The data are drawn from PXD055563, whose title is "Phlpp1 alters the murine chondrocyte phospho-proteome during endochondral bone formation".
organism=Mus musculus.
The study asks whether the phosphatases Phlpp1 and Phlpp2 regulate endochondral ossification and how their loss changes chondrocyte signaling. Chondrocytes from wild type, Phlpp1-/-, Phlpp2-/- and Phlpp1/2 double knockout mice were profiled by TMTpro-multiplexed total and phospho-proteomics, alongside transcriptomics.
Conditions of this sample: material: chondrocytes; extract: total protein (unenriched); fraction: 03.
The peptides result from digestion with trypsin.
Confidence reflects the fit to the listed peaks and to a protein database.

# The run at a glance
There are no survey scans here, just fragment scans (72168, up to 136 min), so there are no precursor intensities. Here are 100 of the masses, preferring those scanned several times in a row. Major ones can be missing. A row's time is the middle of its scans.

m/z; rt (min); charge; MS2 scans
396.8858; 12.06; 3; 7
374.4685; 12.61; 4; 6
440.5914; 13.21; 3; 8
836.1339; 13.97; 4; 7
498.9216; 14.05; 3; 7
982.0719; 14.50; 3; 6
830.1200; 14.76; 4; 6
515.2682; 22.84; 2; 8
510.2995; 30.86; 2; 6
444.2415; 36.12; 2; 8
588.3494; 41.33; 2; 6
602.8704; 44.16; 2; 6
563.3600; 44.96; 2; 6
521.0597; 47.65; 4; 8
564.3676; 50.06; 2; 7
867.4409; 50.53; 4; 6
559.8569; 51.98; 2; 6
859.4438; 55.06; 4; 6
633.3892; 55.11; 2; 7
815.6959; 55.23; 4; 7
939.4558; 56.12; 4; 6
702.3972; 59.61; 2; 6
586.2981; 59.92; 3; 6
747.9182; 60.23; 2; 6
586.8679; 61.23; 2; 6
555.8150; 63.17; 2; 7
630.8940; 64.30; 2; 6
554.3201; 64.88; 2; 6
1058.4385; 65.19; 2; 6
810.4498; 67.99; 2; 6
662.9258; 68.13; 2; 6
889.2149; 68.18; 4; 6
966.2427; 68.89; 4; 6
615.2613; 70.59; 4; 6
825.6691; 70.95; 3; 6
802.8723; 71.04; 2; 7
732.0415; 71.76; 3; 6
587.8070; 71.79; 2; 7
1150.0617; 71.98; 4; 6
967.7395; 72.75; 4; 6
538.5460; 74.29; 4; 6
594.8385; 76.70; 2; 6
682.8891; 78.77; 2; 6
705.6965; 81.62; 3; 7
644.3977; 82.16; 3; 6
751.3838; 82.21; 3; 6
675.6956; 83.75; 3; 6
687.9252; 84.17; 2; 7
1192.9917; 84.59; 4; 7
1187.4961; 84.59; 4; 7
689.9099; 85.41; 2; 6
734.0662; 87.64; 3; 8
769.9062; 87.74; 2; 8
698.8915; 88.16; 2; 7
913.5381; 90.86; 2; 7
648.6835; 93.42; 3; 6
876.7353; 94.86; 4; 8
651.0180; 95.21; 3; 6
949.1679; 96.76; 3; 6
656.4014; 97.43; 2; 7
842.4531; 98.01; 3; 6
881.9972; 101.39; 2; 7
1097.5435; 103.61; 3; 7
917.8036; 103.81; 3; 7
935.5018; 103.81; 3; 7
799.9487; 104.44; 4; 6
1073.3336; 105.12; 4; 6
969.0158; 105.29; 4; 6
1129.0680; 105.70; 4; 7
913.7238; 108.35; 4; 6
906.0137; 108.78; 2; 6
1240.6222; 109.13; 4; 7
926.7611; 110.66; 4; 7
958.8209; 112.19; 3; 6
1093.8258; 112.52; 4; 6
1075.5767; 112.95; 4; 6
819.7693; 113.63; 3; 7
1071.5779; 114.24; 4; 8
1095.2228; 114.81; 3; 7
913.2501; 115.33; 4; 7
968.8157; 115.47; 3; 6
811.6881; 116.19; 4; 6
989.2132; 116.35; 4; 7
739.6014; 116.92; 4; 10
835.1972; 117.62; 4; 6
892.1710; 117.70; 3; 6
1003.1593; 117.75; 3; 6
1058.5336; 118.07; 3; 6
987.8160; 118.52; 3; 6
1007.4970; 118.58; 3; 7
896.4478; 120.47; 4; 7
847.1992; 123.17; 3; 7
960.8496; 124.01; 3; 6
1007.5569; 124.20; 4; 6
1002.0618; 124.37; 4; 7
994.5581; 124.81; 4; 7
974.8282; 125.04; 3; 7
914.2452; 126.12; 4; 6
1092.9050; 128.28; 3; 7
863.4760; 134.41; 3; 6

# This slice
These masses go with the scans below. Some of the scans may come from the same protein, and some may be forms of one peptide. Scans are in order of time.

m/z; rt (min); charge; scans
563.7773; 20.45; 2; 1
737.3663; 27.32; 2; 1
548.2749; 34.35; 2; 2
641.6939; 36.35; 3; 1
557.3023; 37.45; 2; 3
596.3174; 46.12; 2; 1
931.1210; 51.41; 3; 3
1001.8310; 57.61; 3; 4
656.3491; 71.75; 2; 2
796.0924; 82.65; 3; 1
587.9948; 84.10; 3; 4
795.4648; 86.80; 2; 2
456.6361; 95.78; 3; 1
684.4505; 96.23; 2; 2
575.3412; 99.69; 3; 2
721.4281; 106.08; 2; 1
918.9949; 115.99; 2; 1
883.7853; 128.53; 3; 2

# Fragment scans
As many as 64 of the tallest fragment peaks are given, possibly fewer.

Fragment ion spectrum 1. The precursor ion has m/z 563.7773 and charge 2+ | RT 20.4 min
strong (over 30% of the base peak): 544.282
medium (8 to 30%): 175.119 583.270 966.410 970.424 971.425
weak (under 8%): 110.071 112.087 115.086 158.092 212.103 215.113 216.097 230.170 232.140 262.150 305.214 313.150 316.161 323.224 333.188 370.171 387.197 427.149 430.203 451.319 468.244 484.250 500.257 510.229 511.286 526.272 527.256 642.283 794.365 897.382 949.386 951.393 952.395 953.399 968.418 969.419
Proposed peptide: [+304.2071]-M[+31.9898]DPNTGR - fairly confident, 90%
Peak labels:
* 544.28 = y(5)
* 583.27 = b(2)
* 175.12 = y(1)
* 527.26 = y(5)-17
* 158.09 = y(1)-17
* 212.10 = internal PN
* 468.24 = b(1)
* 794.37 = b(4)
* 430.20 = y(4)-17
* 313.15 = internal PNT
* 305.21 = tag ion
* 232.14 = y(2)
* 370.17 = internal PNTG
* 333.19 = y(3)
* 112.09 = imm(R-17)
* 526.27 = y(5)-18
* 316.16 = y(3)-17
* 215.11 = y(2)-17
* 642.28 = y(6)-17
* 216.10 = internal NT

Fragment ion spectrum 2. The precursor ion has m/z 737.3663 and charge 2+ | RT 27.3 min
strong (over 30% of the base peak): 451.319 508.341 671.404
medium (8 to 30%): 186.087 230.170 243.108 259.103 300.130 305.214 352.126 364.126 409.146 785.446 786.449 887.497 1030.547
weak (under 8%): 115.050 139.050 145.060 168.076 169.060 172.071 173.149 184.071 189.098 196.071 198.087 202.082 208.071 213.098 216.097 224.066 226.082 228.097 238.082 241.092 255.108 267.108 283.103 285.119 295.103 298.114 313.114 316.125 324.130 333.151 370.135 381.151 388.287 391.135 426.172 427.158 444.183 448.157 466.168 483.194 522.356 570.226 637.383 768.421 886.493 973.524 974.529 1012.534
Proposed peptide: GSGGGQGSTNYGK[+304.2071] - confident, 99%
Peak labels:
* 508.34 = y(2)
* 671.40 = y(3)
* 451.32 = y(1)
* 1030.55 = y(7)
* 305.21 = tag ion
* 186.09 = internal GQ
* 785.45 = y(4)
* 243.11 = internal GGQ
* 259.10 = b(4)
* 300.13 = internal GGGQ
* 298.11 = b(5)-18
* 886.49 = y(5)
* 768.42 = y(4)-17
* 427.16 = b(6)-17
* 184.07 = b(3)-18
* 426.17 = b(6)-18
* 316.13 = b(5)
* 115.05 = internal GG
* 145.06 = b(2)
* 241.09 = b(4)-18
* 570.23 = b(8)-18
* 172.07 = internal GGG
* 202.08 = b(3)
* 483.19 = b(7)-18
* 198.09 = internal TN-18
* 973.52 = y(6)
* 1012.53 = y(7)-18
* 216.10 = internal TN
* 444.18 = b(6)

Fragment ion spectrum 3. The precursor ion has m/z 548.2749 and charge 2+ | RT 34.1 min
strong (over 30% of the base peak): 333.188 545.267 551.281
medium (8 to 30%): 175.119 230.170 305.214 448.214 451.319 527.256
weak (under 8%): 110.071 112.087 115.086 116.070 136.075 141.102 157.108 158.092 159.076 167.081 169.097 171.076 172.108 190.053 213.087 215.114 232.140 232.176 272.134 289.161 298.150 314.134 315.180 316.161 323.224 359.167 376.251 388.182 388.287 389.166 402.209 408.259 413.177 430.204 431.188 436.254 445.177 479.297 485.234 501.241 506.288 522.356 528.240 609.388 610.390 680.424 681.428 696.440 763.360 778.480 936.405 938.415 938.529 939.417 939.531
Against scan 1, this peptide measures about 31.00 Da lighter. The peaks in common include scan 1's y(1), y(2) and y(3). Shifted by that mass: that scan's b(4) to 763.36.
Proposed peptide: [+304.2071]-MDPN[+0.9840]TGR - confident, 99%
Peak labels:
* 333.19 = y(3)
* 545.27 = y(5)
* 551.28 = b(2)
* 175.12 = y(1)
* 448.21 = y(4)
* 305.21 = tag ion
* 527.26 = y(5)-18
* 158.09 = y(1)-17
* 436.25 = b(1)
* 763.36 = b(4)
* 316.16 = y(3)-17
* 528.24 = y(5)-17
* 215.11 = y(2)-17
* 431.19 = y(4)-17
* 232.14 = y(2)
* 408.26 = a(1)
* 159.08 = internal TG
* 315.18 = y(3)-18
* 314.13 = internal PN[+0.9840]T
* 430.20 = y(4)-18
* 213.09 = internal DP
* 112.09 = imm(R-17)
* 157.11 = y(1)-18

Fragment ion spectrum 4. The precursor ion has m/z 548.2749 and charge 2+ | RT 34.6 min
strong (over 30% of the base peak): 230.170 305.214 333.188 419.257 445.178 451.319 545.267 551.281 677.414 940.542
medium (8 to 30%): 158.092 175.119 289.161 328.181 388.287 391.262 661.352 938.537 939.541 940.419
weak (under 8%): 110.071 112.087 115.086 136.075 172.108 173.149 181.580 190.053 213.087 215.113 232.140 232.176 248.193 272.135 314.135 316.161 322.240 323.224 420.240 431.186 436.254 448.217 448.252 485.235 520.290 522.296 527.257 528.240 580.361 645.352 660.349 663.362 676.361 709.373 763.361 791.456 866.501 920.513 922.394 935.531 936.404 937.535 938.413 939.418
The same precursor as scan 3. Recurring here: that scan's b(1), b(2), b(4), y(1), y(2), y(3), y(4) and y(5).
Proposed peptide: [+304.2071]-MDPN[+0.9840]TGR - confident, 99%
Peak labels:
* 545.27 = y(5)
* 333.19 = y(3)
* 305.21 = tag ion
* 551.28 = b(2)
* 175.12 = y(1)
* 158.09 = y(1)-17
* 763.36 = b(4)
* 528.24 = y(5)-17
* 316.16 = y(3)-17
* 436.25 = b(1)
* 215.11 = y(2)-17
* 112.09 = imm(R-17)
* 314.14 = internal PN[+0.9840]T
* 527.26 = y(5)-18
* 448.22 = y(4)
* 232.14 = y(2)
* 431.19 = y(4)-17

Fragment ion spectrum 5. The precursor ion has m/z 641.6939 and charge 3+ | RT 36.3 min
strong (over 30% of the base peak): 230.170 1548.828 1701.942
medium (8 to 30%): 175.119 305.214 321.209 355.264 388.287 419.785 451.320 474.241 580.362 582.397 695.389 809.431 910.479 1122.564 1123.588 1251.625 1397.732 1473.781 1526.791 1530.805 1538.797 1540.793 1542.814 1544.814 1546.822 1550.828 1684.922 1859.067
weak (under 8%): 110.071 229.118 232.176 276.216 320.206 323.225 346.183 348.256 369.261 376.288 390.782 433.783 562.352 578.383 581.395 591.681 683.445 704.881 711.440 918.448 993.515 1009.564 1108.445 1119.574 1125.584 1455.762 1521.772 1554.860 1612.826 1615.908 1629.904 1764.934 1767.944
Proposed peptide: [+304.2071]-K[+304.2071]EM[+15.9949]TNDEK[+304.2071] - fairly confident, 90%
Peak labels:
* 580.36 = y(2)
* 451.32 = y(1)
* 809.43 = y(4)
* 305.21 = tag ion
* 695.39 = y(3)
* 910.48 = y(5)
* 1122.56 = y(7)-64
* 993.52 = y(6)-64
* 433.78 = b(2)^2
* 562.35 = y(2)-18
* 369.26 = b(1)^2

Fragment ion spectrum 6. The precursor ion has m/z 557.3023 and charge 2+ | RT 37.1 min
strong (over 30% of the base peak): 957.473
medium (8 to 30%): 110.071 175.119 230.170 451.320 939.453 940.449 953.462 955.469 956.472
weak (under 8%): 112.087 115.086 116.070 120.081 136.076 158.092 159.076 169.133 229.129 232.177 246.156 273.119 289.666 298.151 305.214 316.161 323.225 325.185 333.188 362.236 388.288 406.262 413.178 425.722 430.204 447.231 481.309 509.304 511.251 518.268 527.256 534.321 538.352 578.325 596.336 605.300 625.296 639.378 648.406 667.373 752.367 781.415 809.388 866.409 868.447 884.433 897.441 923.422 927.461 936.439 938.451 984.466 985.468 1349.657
Proposed peptide: [+304.2071]-GFSANSAR - confident, 99%
Peak labels:
* 175.12 = y(1)
* 667.37 = b(4)
* 158.09 = y(1)-17
* 596.34 = b(3)
* 305.21 = tag ion
* 781.42 = b(5)
* 430.20 = y(4)-17
* 120.08 = imm(F)
* 509.30 = b(2)
* 246.16 = y(2)
* 578.33 = b(3)-18
* 273.12 = internal SAN
* 362.24 = b(1)
* 333.19 = y(3)
* 229.13 = y(2)-17
* 605.30 = y(6)
* 112.09 = imm(R-17)
* 518.27 = y(5)
* 316.16 = y(3)-17
* 639.38 = a(4)
* 868.45 = b(6)
* 752.37 = y(7)
* 447.23 = y(4)
* 481.31 = a(2)

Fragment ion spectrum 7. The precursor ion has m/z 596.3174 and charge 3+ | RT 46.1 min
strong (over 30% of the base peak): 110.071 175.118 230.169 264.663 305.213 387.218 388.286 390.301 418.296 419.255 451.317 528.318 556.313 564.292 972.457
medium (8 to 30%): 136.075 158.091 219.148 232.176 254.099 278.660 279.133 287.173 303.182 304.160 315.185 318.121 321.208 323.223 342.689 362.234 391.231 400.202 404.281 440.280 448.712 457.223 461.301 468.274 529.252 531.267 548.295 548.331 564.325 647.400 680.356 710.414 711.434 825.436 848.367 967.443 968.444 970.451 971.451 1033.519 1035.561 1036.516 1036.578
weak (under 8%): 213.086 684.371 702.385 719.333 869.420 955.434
Proposed peptide: [+304.2071]-GGHQN[+0.9840]NYK[+304.2071]PY - fairly confident, 90%; else [+304.2071]-GGHQNN[+0.9840]YK[+304.2071]PY - doubtful, 10%
Peak labels for the leading candidate:
* 305.21 = tag ion
* 556.31 = b(3)
* 419.26 = b(2)
* 110.07 = imm(H)
* 528.32 = a(3)
* 279.13 = y(2)
* 342.69 = b(4)^2
* 136.08 = imm(Y)
* 278.66 = b(3)^2
* 400.20 = b(5)^2
* 457.22 = b(6)^2
* 825.44 = internal N[+0.9840]NYK[+304.2071]
* 362.23 = b(1)
* 448.71 = b(6)-17^2
* 710.41 = internal NYK[+304.2071]
* 711.43 = y(3)
* 684.37 = b(4)

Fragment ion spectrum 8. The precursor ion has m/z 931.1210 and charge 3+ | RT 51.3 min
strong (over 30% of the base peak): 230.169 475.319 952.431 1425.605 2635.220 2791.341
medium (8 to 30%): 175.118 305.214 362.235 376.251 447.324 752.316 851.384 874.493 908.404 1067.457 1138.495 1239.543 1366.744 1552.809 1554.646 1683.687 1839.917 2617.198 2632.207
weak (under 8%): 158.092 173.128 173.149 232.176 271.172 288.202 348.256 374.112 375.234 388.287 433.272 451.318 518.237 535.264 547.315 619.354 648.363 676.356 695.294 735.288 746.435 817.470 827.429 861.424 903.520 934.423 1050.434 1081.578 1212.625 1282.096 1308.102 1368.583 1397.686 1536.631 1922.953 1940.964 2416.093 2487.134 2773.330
Proposed peptide: [+304.2071]-AGNEK[+304.2071]EEGETADTVGC[+57.0215]C[+57.0215]SLR - confident, 99%
Peak labels:
* 952.43 = y(8)
* 2791.34 = prec
* 1425.61 = y(13)
* 752.32 = y(6)
* 175.12 = y(1)
* 1239.54 = y(11)
* 305.21 = tag ion
* 1067.46 = y(9)
* 1554.65 = y(14)
* 1138.50 = y(10)
* 376.25 = b(1)
* 851.38 = y(7)
* 1839.92 = b(12)
* 1366.74 = b(7)
* 1552.81 = b(9)
* 1683.69 = y(15)
* 375.23 = y(3)
* 676.36 = b(4)
* 2416.09 = y(19)
* 288.20 = y(2)
* 735.29 = y(6)-17
* 348.26 = a(1)
* 619.35 = b(6)^2
* 1368.58 = y(12)
* 1940.96 = b(13)
* 547.32 = b(3)
* 158.09 = y(1)-17
* 2487.13 = b(18)-17
* 535.26 = y(4)
* 1050.43 = y(9)-17
* 271.17 = y(2)-17
* 518.24 = y(4)-17
* 1922.95 = b(13)-18
* 433.27 = b(2)
* 648.36 = a(4)
* 695.29 = y(5)
* 827.43 = b(10)^2
* 934.42 = y(8)-18
* 1536.63 = y(14)-18

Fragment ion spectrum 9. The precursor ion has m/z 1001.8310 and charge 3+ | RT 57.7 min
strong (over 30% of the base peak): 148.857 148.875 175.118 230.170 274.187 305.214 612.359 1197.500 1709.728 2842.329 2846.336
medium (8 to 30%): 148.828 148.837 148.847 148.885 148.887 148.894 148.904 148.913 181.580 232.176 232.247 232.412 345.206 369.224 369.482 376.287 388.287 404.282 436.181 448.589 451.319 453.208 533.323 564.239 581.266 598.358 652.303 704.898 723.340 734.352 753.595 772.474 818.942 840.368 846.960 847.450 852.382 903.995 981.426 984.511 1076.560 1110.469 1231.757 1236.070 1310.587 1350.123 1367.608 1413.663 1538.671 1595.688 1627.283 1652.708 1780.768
Proposed peptide: [+304.2071]-VEK[+304.2071]EEAGGGGGGGISEEEAAQYDR - confident, 99%
Peak labels:
* 175.12 = y(1)
* 612.36 = b(5)^2
* 1197.50 = y(10)
* 305.21 = tag ion
* 1709.73 = y(18)
* 723.34 = y(6)
* 1780.77 = y(19)
* 404.28 = b(1)
* 652.30 = y(5)
* 847.45 = b(13)^2
* 1595.69 = y(16)
* 852.38 = y(7)
* 533.32 = b(2)
* 581.27 = y(4)
* 981.43 = y(8)
* 453.21 = y(3)
* 436.18 = y(3)-17
* 376.29 = a(1)
* 1110.47 = y(9)
* 1310.59 = y(11)
* 904.00 = b(14)^2
* 1367.61 = y(12)
* 818.94 = b(12)^2
* 1652.71 = y(17)
* 1236.07 = y(22)^2
* 564.24 = y(4)-17
* 1538.67 = y(15)
* 1076.56 = b(17)^2
* 704.90 = b(8)^2

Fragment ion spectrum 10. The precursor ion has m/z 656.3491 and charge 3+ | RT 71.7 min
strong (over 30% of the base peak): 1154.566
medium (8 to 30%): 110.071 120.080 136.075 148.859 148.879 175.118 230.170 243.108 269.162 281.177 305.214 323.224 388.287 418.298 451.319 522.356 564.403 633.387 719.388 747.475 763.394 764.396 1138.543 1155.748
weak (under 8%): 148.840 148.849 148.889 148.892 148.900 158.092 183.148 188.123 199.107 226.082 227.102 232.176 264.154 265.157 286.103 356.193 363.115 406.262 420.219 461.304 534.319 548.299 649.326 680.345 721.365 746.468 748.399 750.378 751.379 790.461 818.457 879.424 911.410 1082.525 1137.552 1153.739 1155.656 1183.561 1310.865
Proposed peptide: no reliable match

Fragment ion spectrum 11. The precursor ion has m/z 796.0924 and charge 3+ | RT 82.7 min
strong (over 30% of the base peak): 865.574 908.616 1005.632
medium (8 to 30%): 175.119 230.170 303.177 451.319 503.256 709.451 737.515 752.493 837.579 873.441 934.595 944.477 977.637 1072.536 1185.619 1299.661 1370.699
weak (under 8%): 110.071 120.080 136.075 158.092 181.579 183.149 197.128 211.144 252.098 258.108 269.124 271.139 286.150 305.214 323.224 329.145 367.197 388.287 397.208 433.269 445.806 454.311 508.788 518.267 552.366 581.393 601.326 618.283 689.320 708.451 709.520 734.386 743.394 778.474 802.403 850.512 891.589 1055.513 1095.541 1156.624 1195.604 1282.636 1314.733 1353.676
Proposed peptide: [+304.2071]-K[+304.2071]QC[+47.9847]ANLQAAIADAEQR - fairly confident, 90%
Peak labels:
* 865.57 = b(2)
* 503.26 = y(4)
* 737.52 = b(1)
* 944.48 = y(9)
* 1072.54 = y(10)
* 1299.66 = y(12)
* 1370.70 = y(13)
* 303.18 = y(2)
* 1185.62 = y(11)
* 837.58 = a(2)
* 175.12 = y(1)
* 873.44 = y(8)
* 709.52 = a(1)
* 802.40 = y(7)
* 305.21 = tag ion
* 689.32 = y(6)
* 1055.51 = y(10)-17
* 286.15 = y(2)-17
* 1282.64 = y(12)-17
* 508.79 = b(3)^2
* 158.09 = y(1)-17
* 1353.68 = y(13)-17
* 618.28 = y(5)
* 1314.73 = b(6)
* 601.33 = b(5)^2
* 271.14 = internal QAA
* 258.11 = internal EQ
* 329.15 = internal AEQ

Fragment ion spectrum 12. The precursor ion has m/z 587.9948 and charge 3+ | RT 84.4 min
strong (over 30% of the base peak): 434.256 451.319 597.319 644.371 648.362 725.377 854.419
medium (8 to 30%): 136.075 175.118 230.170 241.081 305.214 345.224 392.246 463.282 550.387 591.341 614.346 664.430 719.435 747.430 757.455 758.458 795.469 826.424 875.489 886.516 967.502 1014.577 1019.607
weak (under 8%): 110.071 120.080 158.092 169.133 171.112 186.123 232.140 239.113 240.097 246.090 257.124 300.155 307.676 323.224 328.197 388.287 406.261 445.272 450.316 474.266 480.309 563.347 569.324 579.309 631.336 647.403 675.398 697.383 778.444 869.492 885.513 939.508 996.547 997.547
Proposed peptide: [+304.2071]-EYQELMNVK[+304.2071] - confident, 99%
Peak labels:
* 854.42 = b(4)
* 451.32 = y(1)
* 725.38 = b(3)
* 434.26 = b(1)
* 597.32 = b(2)
* 664.43 = y(3)
* 967.50 = b(5)
* 550.39 = y(2)
* 136.08 = imm(Y)
* 826.42 = a(4)
* 305.21 = tag ion
* 795.47 = y(4)
* 647.40 = y(3)-17
* 697.38 = a(3)
* 569.32 = a(2)
* 579.31 = b(2)-18
* 778.44 = y(4)-17
* 246.09 = internal MN
* 939.51 = a(5)
* 406.26 = a(1)

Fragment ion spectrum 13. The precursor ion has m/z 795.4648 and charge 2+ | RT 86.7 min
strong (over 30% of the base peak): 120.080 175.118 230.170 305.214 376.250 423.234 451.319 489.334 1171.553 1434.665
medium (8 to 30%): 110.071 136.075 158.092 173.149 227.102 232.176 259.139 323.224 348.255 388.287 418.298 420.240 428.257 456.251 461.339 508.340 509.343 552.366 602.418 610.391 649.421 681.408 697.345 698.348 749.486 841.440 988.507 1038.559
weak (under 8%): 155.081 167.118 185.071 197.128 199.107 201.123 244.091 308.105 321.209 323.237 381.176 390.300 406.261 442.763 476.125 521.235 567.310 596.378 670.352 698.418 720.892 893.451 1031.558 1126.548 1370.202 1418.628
Proposed peptide: [+304.2071]-AIIFC[+57.0215]ETK[+304.2071] - confident, 99%
Peak labels:
* 451.32 = y(1)
* 376.25 = b(1)
* 489.33 = b(2)
* 305.21 = tag ion
* 120.08 = imm(F)
* 602.42 = b(3)
* 552.37 = y(2)
* 348.26 = a(1)
* 988.51 = y(5)
* 681.41 = y(3)
* 749.49 = b(4)
* 841.44 = y(4)
* 1038.56 = b(6)
* 461.34 = a(2)
Apparently also in the isolation window: [+304.2071]-DFMIQGGDFTR [z=2] - y(1) 175.12, y(3) 423.23, b(2) 567.31, b(3) 698.35, y(8) 893.45, y(10) 1171.55

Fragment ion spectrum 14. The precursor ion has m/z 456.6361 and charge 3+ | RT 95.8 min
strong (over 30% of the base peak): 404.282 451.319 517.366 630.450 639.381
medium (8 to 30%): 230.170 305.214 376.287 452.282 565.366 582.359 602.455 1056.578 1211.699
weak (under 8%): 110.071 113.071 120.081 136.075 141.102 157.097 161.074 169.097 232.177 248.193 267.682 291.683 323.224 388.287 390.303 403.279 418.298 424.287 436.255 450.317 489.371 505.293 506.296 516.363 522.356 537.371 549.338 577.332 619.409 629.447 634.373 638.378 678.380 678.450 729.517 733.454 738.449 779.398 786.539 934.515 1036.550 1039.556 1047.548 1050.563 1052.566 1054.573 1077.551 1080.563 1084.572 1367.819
Proposed peptide: [+304.2071]-VLIVGMK[+304.2071] - confident, 99%
Peak labels:
* 517.37 = b(2)
* 451.32 = y(1)
* 404.28 = b(1)
* 630.45 = b(3)
* 639.38 = y(3)
* 305.21 = tag ion
* 376.29 = a(1)
* 582.36 = y(2)
* 602.46 = a(3)
* 489.37 = a(2)
* 738.45 = y(4)
* 786.54 = b(5)
* 729.52 = b(4)
* 157.10 = internal VG
* 291.68 = y(2)^2

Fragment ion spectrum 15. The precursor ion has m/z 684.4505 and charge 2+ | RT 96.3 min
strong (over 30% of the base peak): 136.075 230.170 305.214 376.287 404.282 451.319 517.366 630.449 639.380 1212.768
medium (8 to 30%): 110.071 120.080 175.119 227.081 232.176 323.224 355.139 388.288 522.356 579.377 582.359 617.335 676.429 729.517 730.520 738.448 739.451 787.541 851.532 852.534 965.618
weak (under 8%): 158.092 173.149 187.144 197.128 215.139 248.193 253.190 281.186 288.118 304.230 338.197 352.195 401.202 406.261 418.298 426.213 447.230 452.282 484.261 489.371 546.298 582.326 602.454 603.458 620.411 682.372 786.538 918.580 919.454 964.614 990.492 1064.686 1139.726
Same neutral mass as scan 14, at another charge. The peaks in common include scan 14's b(2), b(3), b(4), b(5), y(1), y(2), y(3) and y(4).
Proposed peptide: [+304.2071]-VLIVGMK[+304.2071] - confident, 99%
Peak labels:
* 404.28 = b(1)
* 517.37 = b(2)
* 630.45 = b(3)
* 451.32 = y(1)
* 639.38 = y(3)
* 305.21 = tag ion
* 376.29 = a(1)
* 738.45 = y(4)
* 582.36 = y(2)
* 729.52 = b(4)
* 851.53 = y(5)
* 786.54 = b(5)
* 602.45 = a(3)
* 964.61 = y(6)
* 489.37 = a(2)

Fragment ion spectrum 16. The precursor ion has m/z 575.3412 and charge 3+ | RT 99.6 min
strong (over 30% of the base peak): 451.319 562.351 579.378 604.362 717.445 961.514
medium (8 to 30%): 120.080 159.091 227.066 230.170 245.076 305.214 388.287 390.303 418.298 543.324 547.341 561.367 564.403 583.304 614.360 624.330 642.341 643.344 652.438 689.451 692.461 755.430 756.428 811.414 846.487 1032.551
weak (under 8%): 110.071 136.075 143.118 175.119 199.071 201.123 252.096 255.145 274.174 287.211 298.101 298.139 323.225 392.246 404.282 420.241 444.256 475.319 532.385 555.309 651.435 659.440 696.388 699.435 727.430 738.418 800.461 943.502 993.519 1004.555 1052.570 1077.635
Proposed peptide: [+304.2071]-LEGLEDALQK[+304.2071] - confident, 99%
Peak labels:
* 451.32 = y(1)
* 604.36 = b(3)
* 717.45 = b(4)
* 961.51 = b(6)
* 579.38 = y(2)
* 562.35 = y(2)-17
* 418.30 = b(1)
* 1032.55 = b(7)
* 547.34 = b(2)
* 305.21 = tag ion
* 561.37 = y(2)-18
* 692.46 = y(3)
* 245.08 = internal ED
* 689.45 = a(4)
* 390.30 = a(1)
* 846.49 = b(5)
* 227.07 = internal ED-18
* 699.44 = b(4)-18
* 943.50 = b(6)-18
* 1004.56 = a(7)

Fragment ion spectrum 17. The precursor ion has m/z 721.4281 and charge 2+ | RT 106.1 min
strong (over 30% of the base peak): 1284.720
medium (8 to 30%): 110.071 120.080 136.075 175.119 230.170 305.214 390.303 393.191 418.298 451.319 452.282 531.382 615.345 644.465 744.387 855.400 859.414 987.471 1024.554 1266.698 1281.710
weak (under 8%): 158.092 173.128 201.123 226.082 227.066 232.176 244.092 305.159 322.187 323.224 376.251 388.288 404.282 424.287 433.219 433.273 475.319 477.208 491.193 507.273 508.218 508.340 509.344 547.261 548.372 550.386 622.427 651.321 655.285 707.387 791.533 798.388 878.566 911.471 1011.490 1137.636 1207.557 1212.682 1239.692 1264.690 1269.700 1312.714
Proposed peptide: [+304.2071]-IILFSNQFR - confident, 99%
Peak labels:
* 120.08 = imm(F)
* 305.21 = tag ion
* 418.30 = b(1)
* 175.12 = y(1)
* 1024.55 = y(8)
* 531.38 = b(2)
* 644.47 = b(3)
* 390.30 = a(1)
* 158.09 = y(1)-17
* 911.47 = y(7)
* 305.16 = y(2)-17
* 791.53 = b(4)
* 547.26 = y(4)-17
* 798.39 = y(6)
* 322.19 = y(2)
* 651.32 = y(5)
* 477.21 = internal FSNQ
* 878.57 = b(5)
* 433.22 = y(3)-17

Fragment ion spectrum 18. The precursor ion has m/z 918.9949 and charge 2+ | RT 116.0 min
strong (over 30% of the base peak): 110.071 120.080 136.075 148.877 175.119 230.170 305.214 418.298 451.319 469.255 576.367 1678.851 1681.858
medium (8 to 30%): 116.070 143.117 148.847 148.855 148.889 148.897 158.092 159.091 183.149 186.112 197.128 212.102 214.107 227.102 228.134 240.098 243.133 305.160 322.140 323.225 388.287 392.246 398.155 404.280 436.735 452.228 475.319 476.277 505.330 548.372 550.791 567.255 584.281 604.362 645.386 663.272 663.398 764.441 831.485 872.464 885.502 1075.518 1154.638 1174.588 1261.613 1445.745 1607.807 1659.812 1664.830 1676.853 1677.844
Proposed peptide: [+304.2071]-SLASVSYAAVDFFR - confident, 99%
Peak labels:
* 469.26 = y(3)
* 175.12 = y(1)
* 120.08 = imm(F)
* 305.21 = tag ion
* 136.08 = imm(Y)
* 576.37 = b(3)
* 392.25 = b(1)
* 663.40 = b(4)
* 452.23 = y(3)-17
* 505.33 = b(2)
* 305.16 = y(2)-17
* 1075.52 = y(9)
* 645.39 = b(4)-18
* 831.49 = b(6)-18
* 548.37 = a(3)
* 158.09 = y(1)-17
* 584.28 = y(4)
* 1174.59 = y(10)
* 1261.61 = y(11)
* 1445.75 = y(13)
* 322.14 = internal SYA
* 1154.64 = b(9)
* 567.26 = y(4)-17

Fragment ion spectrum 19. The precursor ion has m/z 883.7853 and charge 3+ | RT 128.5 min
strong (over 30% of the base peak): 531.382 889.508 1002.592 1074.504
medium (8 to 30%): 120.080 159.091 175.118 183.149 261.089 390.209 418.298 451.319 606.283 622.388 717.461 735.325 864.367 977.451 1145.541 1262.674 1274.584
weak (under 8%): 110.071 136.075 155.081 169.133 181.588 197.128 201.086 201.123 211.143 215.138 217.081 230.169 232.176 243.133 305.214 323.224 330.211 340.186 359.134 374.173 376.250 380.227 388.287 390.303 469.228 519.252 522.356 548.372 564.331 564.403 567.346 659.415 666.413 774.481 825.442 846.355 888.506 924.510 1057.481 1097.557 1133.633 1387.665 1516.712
Proposed peptide: [+304.2071]-LLWGDIMELEAPLEESESQR - confident, 99%
Peak labels:
* 889.51 = b(5)
* 1074.50 = y(9)
* 1002.59 = b(6)
* 531.38 = b(2)
* 1145.54 = y(10)
* 418.30 = b(1)
* 717.46 = b(3)
* 864.37 = y(7)
* 1274.58 = y(11)
* 735.33 = y(6)
* 1262.67 = b(8)
* 606.28 = y(5)
* 261.09 = internal ME
* 977.45 = y(8)
* 390.21 = y(3)
* 183.15 = internal PL-28
* 159.09 = imm(W)
* 175.12 = y(1)
* 243.13 = internal EL
* 305.21 = tag ion
* 1133.63 = b(7)
* 1387.67 = y(12)
* 774.48 = b(4)
* 1057.48 = y(9)-17
* 359.13 = internal WGD
* 215.14 = internal EL-28
* 390.30 = a(1)
* 340.19 = internal PLE
* 211.14 = internal PL
* 1516.71 = y(13)
* 846.36 = y(7)-18
* 469.23 = internal PLEE
* 519.25 = y(4)
* 374.17 = internal IME
* 217.08 = internal ES
* 201.09 = internal EA

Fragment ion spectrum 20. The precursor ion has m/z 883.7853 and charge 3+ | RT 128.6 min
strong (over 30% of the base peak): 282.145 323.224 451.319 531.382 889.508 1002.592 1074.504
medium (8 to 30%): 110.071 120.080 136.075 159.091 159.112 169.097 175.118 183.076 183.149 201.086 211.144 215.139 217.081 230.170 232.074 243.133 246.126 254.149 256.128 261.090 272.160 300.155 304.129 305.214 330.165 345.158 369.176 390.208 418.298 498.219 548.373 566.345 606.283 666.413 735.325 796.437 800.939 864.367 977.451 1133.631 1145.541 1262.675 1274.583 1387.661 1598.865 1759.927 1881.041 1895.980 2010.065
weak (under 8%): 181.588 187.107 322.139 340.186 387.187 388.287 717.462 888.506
The same precursor as scan 19 and at about the same time. Recurring here: scan 19's y(5), y(6), y(7), y(8), y(9), y(10), y(11) and y(12).
Proposed peptide: [+304.2071]-LLWGDIMELEAPLEESESQR - confident, 99%
Peak labels:
* 889.51 = b(5)
* 1074.50 = y(9)
* 1002.59 = b(6)
* 531.38 = b(2)
* 1145.54 = y(10)
* 418.30 = b(1)
* 1262.68 = b(8)
* 864.37 = y(7)
* 305.21 = tag ion
* 606.28 = y(5)
* 201.09 = internal EA
* 217.08 = internal ES
* 1274.58 = y(11)
* 735.33 = y(6)
* 261.09 = internal ME
* 175.12 = y(1)
* 977.45 = y(8)
* 183.15 = internal PL-28
* 183.08 = internal EA-18
* 215.14 = internal EL-28
* 243.13 = internal EL
* 159.09 = imm(W)
* 1387.66 = y(12)
* 390.21 = y(3)
* 1133.63 = b(7)
* 211.14 = internal PL
* 169.10 = internal AP
* 717.46 = b(3)
* 340.19 = internal PLE

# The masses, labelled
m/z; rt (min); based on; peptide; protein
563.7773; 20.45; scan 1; [+304.2071]-M[+31.9898]DPNTGR; Hnrnpab
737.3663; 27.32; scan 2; GSGGGQGSTNYGK[+304.2071]; Hnrnpab
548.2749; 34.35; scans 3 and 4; [+304.2071]-MDPN[+0.9840]TGR; Hnrnpab
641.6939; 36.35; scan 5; [+304.2071]-K[+304.2071]EM[+15.9949]TNDEK[+304.2071]; Top1
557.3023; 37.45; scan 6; [+304.2071]-GFSANSAR; KRT6A of Homo sapiens (or a close relative), a contaminant
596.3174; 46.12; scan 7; [+304.2071]-GGHQN[+0.9840]NYK[+304.2071]PY (site uncertain); Hnrnpab
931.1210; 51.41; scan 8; [+304.2071]-AGNEK[+304.2071]EEGETADTVGC[+57.0215]C[+57.0215]SLR; Top1
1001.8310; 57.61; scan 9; [+304.2071]-VEK[+304.2071]EEAGGGGGGGISEEEAAQYDR; Sae1
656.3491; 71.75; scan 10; unknown; -
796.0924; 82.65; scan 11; [+304.2071]-K[+304.2071]QC[+47.9847]ANLQAAIADAEQR; KRT6A of Homo sapiens (or a close relative), a contaminant
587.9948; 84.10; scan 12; [+304.2071]-EYQELMNVK[+304.2071]; KRT6A of Homo sapiens (or a close relative), a contaminant
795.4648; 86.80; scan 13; [+304.2071]-AIIFC[+57.0215]ETK[+304.2071]; Ddx50
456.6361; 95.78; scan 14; [+304.2071]-VLIVGMK[+304.2071]; Sae1
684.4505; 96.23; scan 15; [+304.2071]-VLIVGMK[+304.2071]; Sae1
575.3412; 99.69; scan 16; [+304.2071]-LEGLEDALQK[+304.2071]; KRT6A of Homo sapiens (or a close relative), a contaminant
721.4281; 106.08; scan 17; [+304.2071]-IILFSNQFR; Cab39l
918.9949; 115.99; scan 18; [+304.2071]-SLASVSYAAVDFFR; Ddx50
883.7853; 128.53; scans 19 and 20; [+304.2071]-LLWGDIMELEAPLEESESQR; Ddx50

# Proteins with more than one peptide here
- Scans 1, 2, 3, 4 and 7: 3 peptides of Heterogeneous nuclear ribonucleoprotein A/B (Hnrnpab, Q99020). These scans cover residues 108-114, 259-271 and 276-285 of its 285 residues.
- Scans 5 and 8: 2 peptides of DNA topoisomerase 1 (Top1, Q04750). These scans cover residues 286-293 and 491-510 of its 767 residues.
- Scans 6, 11, 12 and 16: 4 peptides of Keratin, type II cytoskeletal 6A (KRT6A, P02538, Homo sapiens), a common contaminant. These scans cover residues 17-24, 400-415, 427-436 and 447-455 of its 564 residues. 3 of the peptides could also come from a close relative.
- Scans 9, 14 and 15: 2 peptides of SUMO-activating enzyme subunit 1 (Sae1, Q9R1T2). These scans cover residues 2-25 and 43-49 of its 350 residues.
- Scans 13, 18, 19 and 20: 3 peptides of ATP-dependent RNA helicase DDX50 (Ddx50, Q99MJ9). These scans cover residues 5-24, 389-396 and 530-543 of its 734 residues.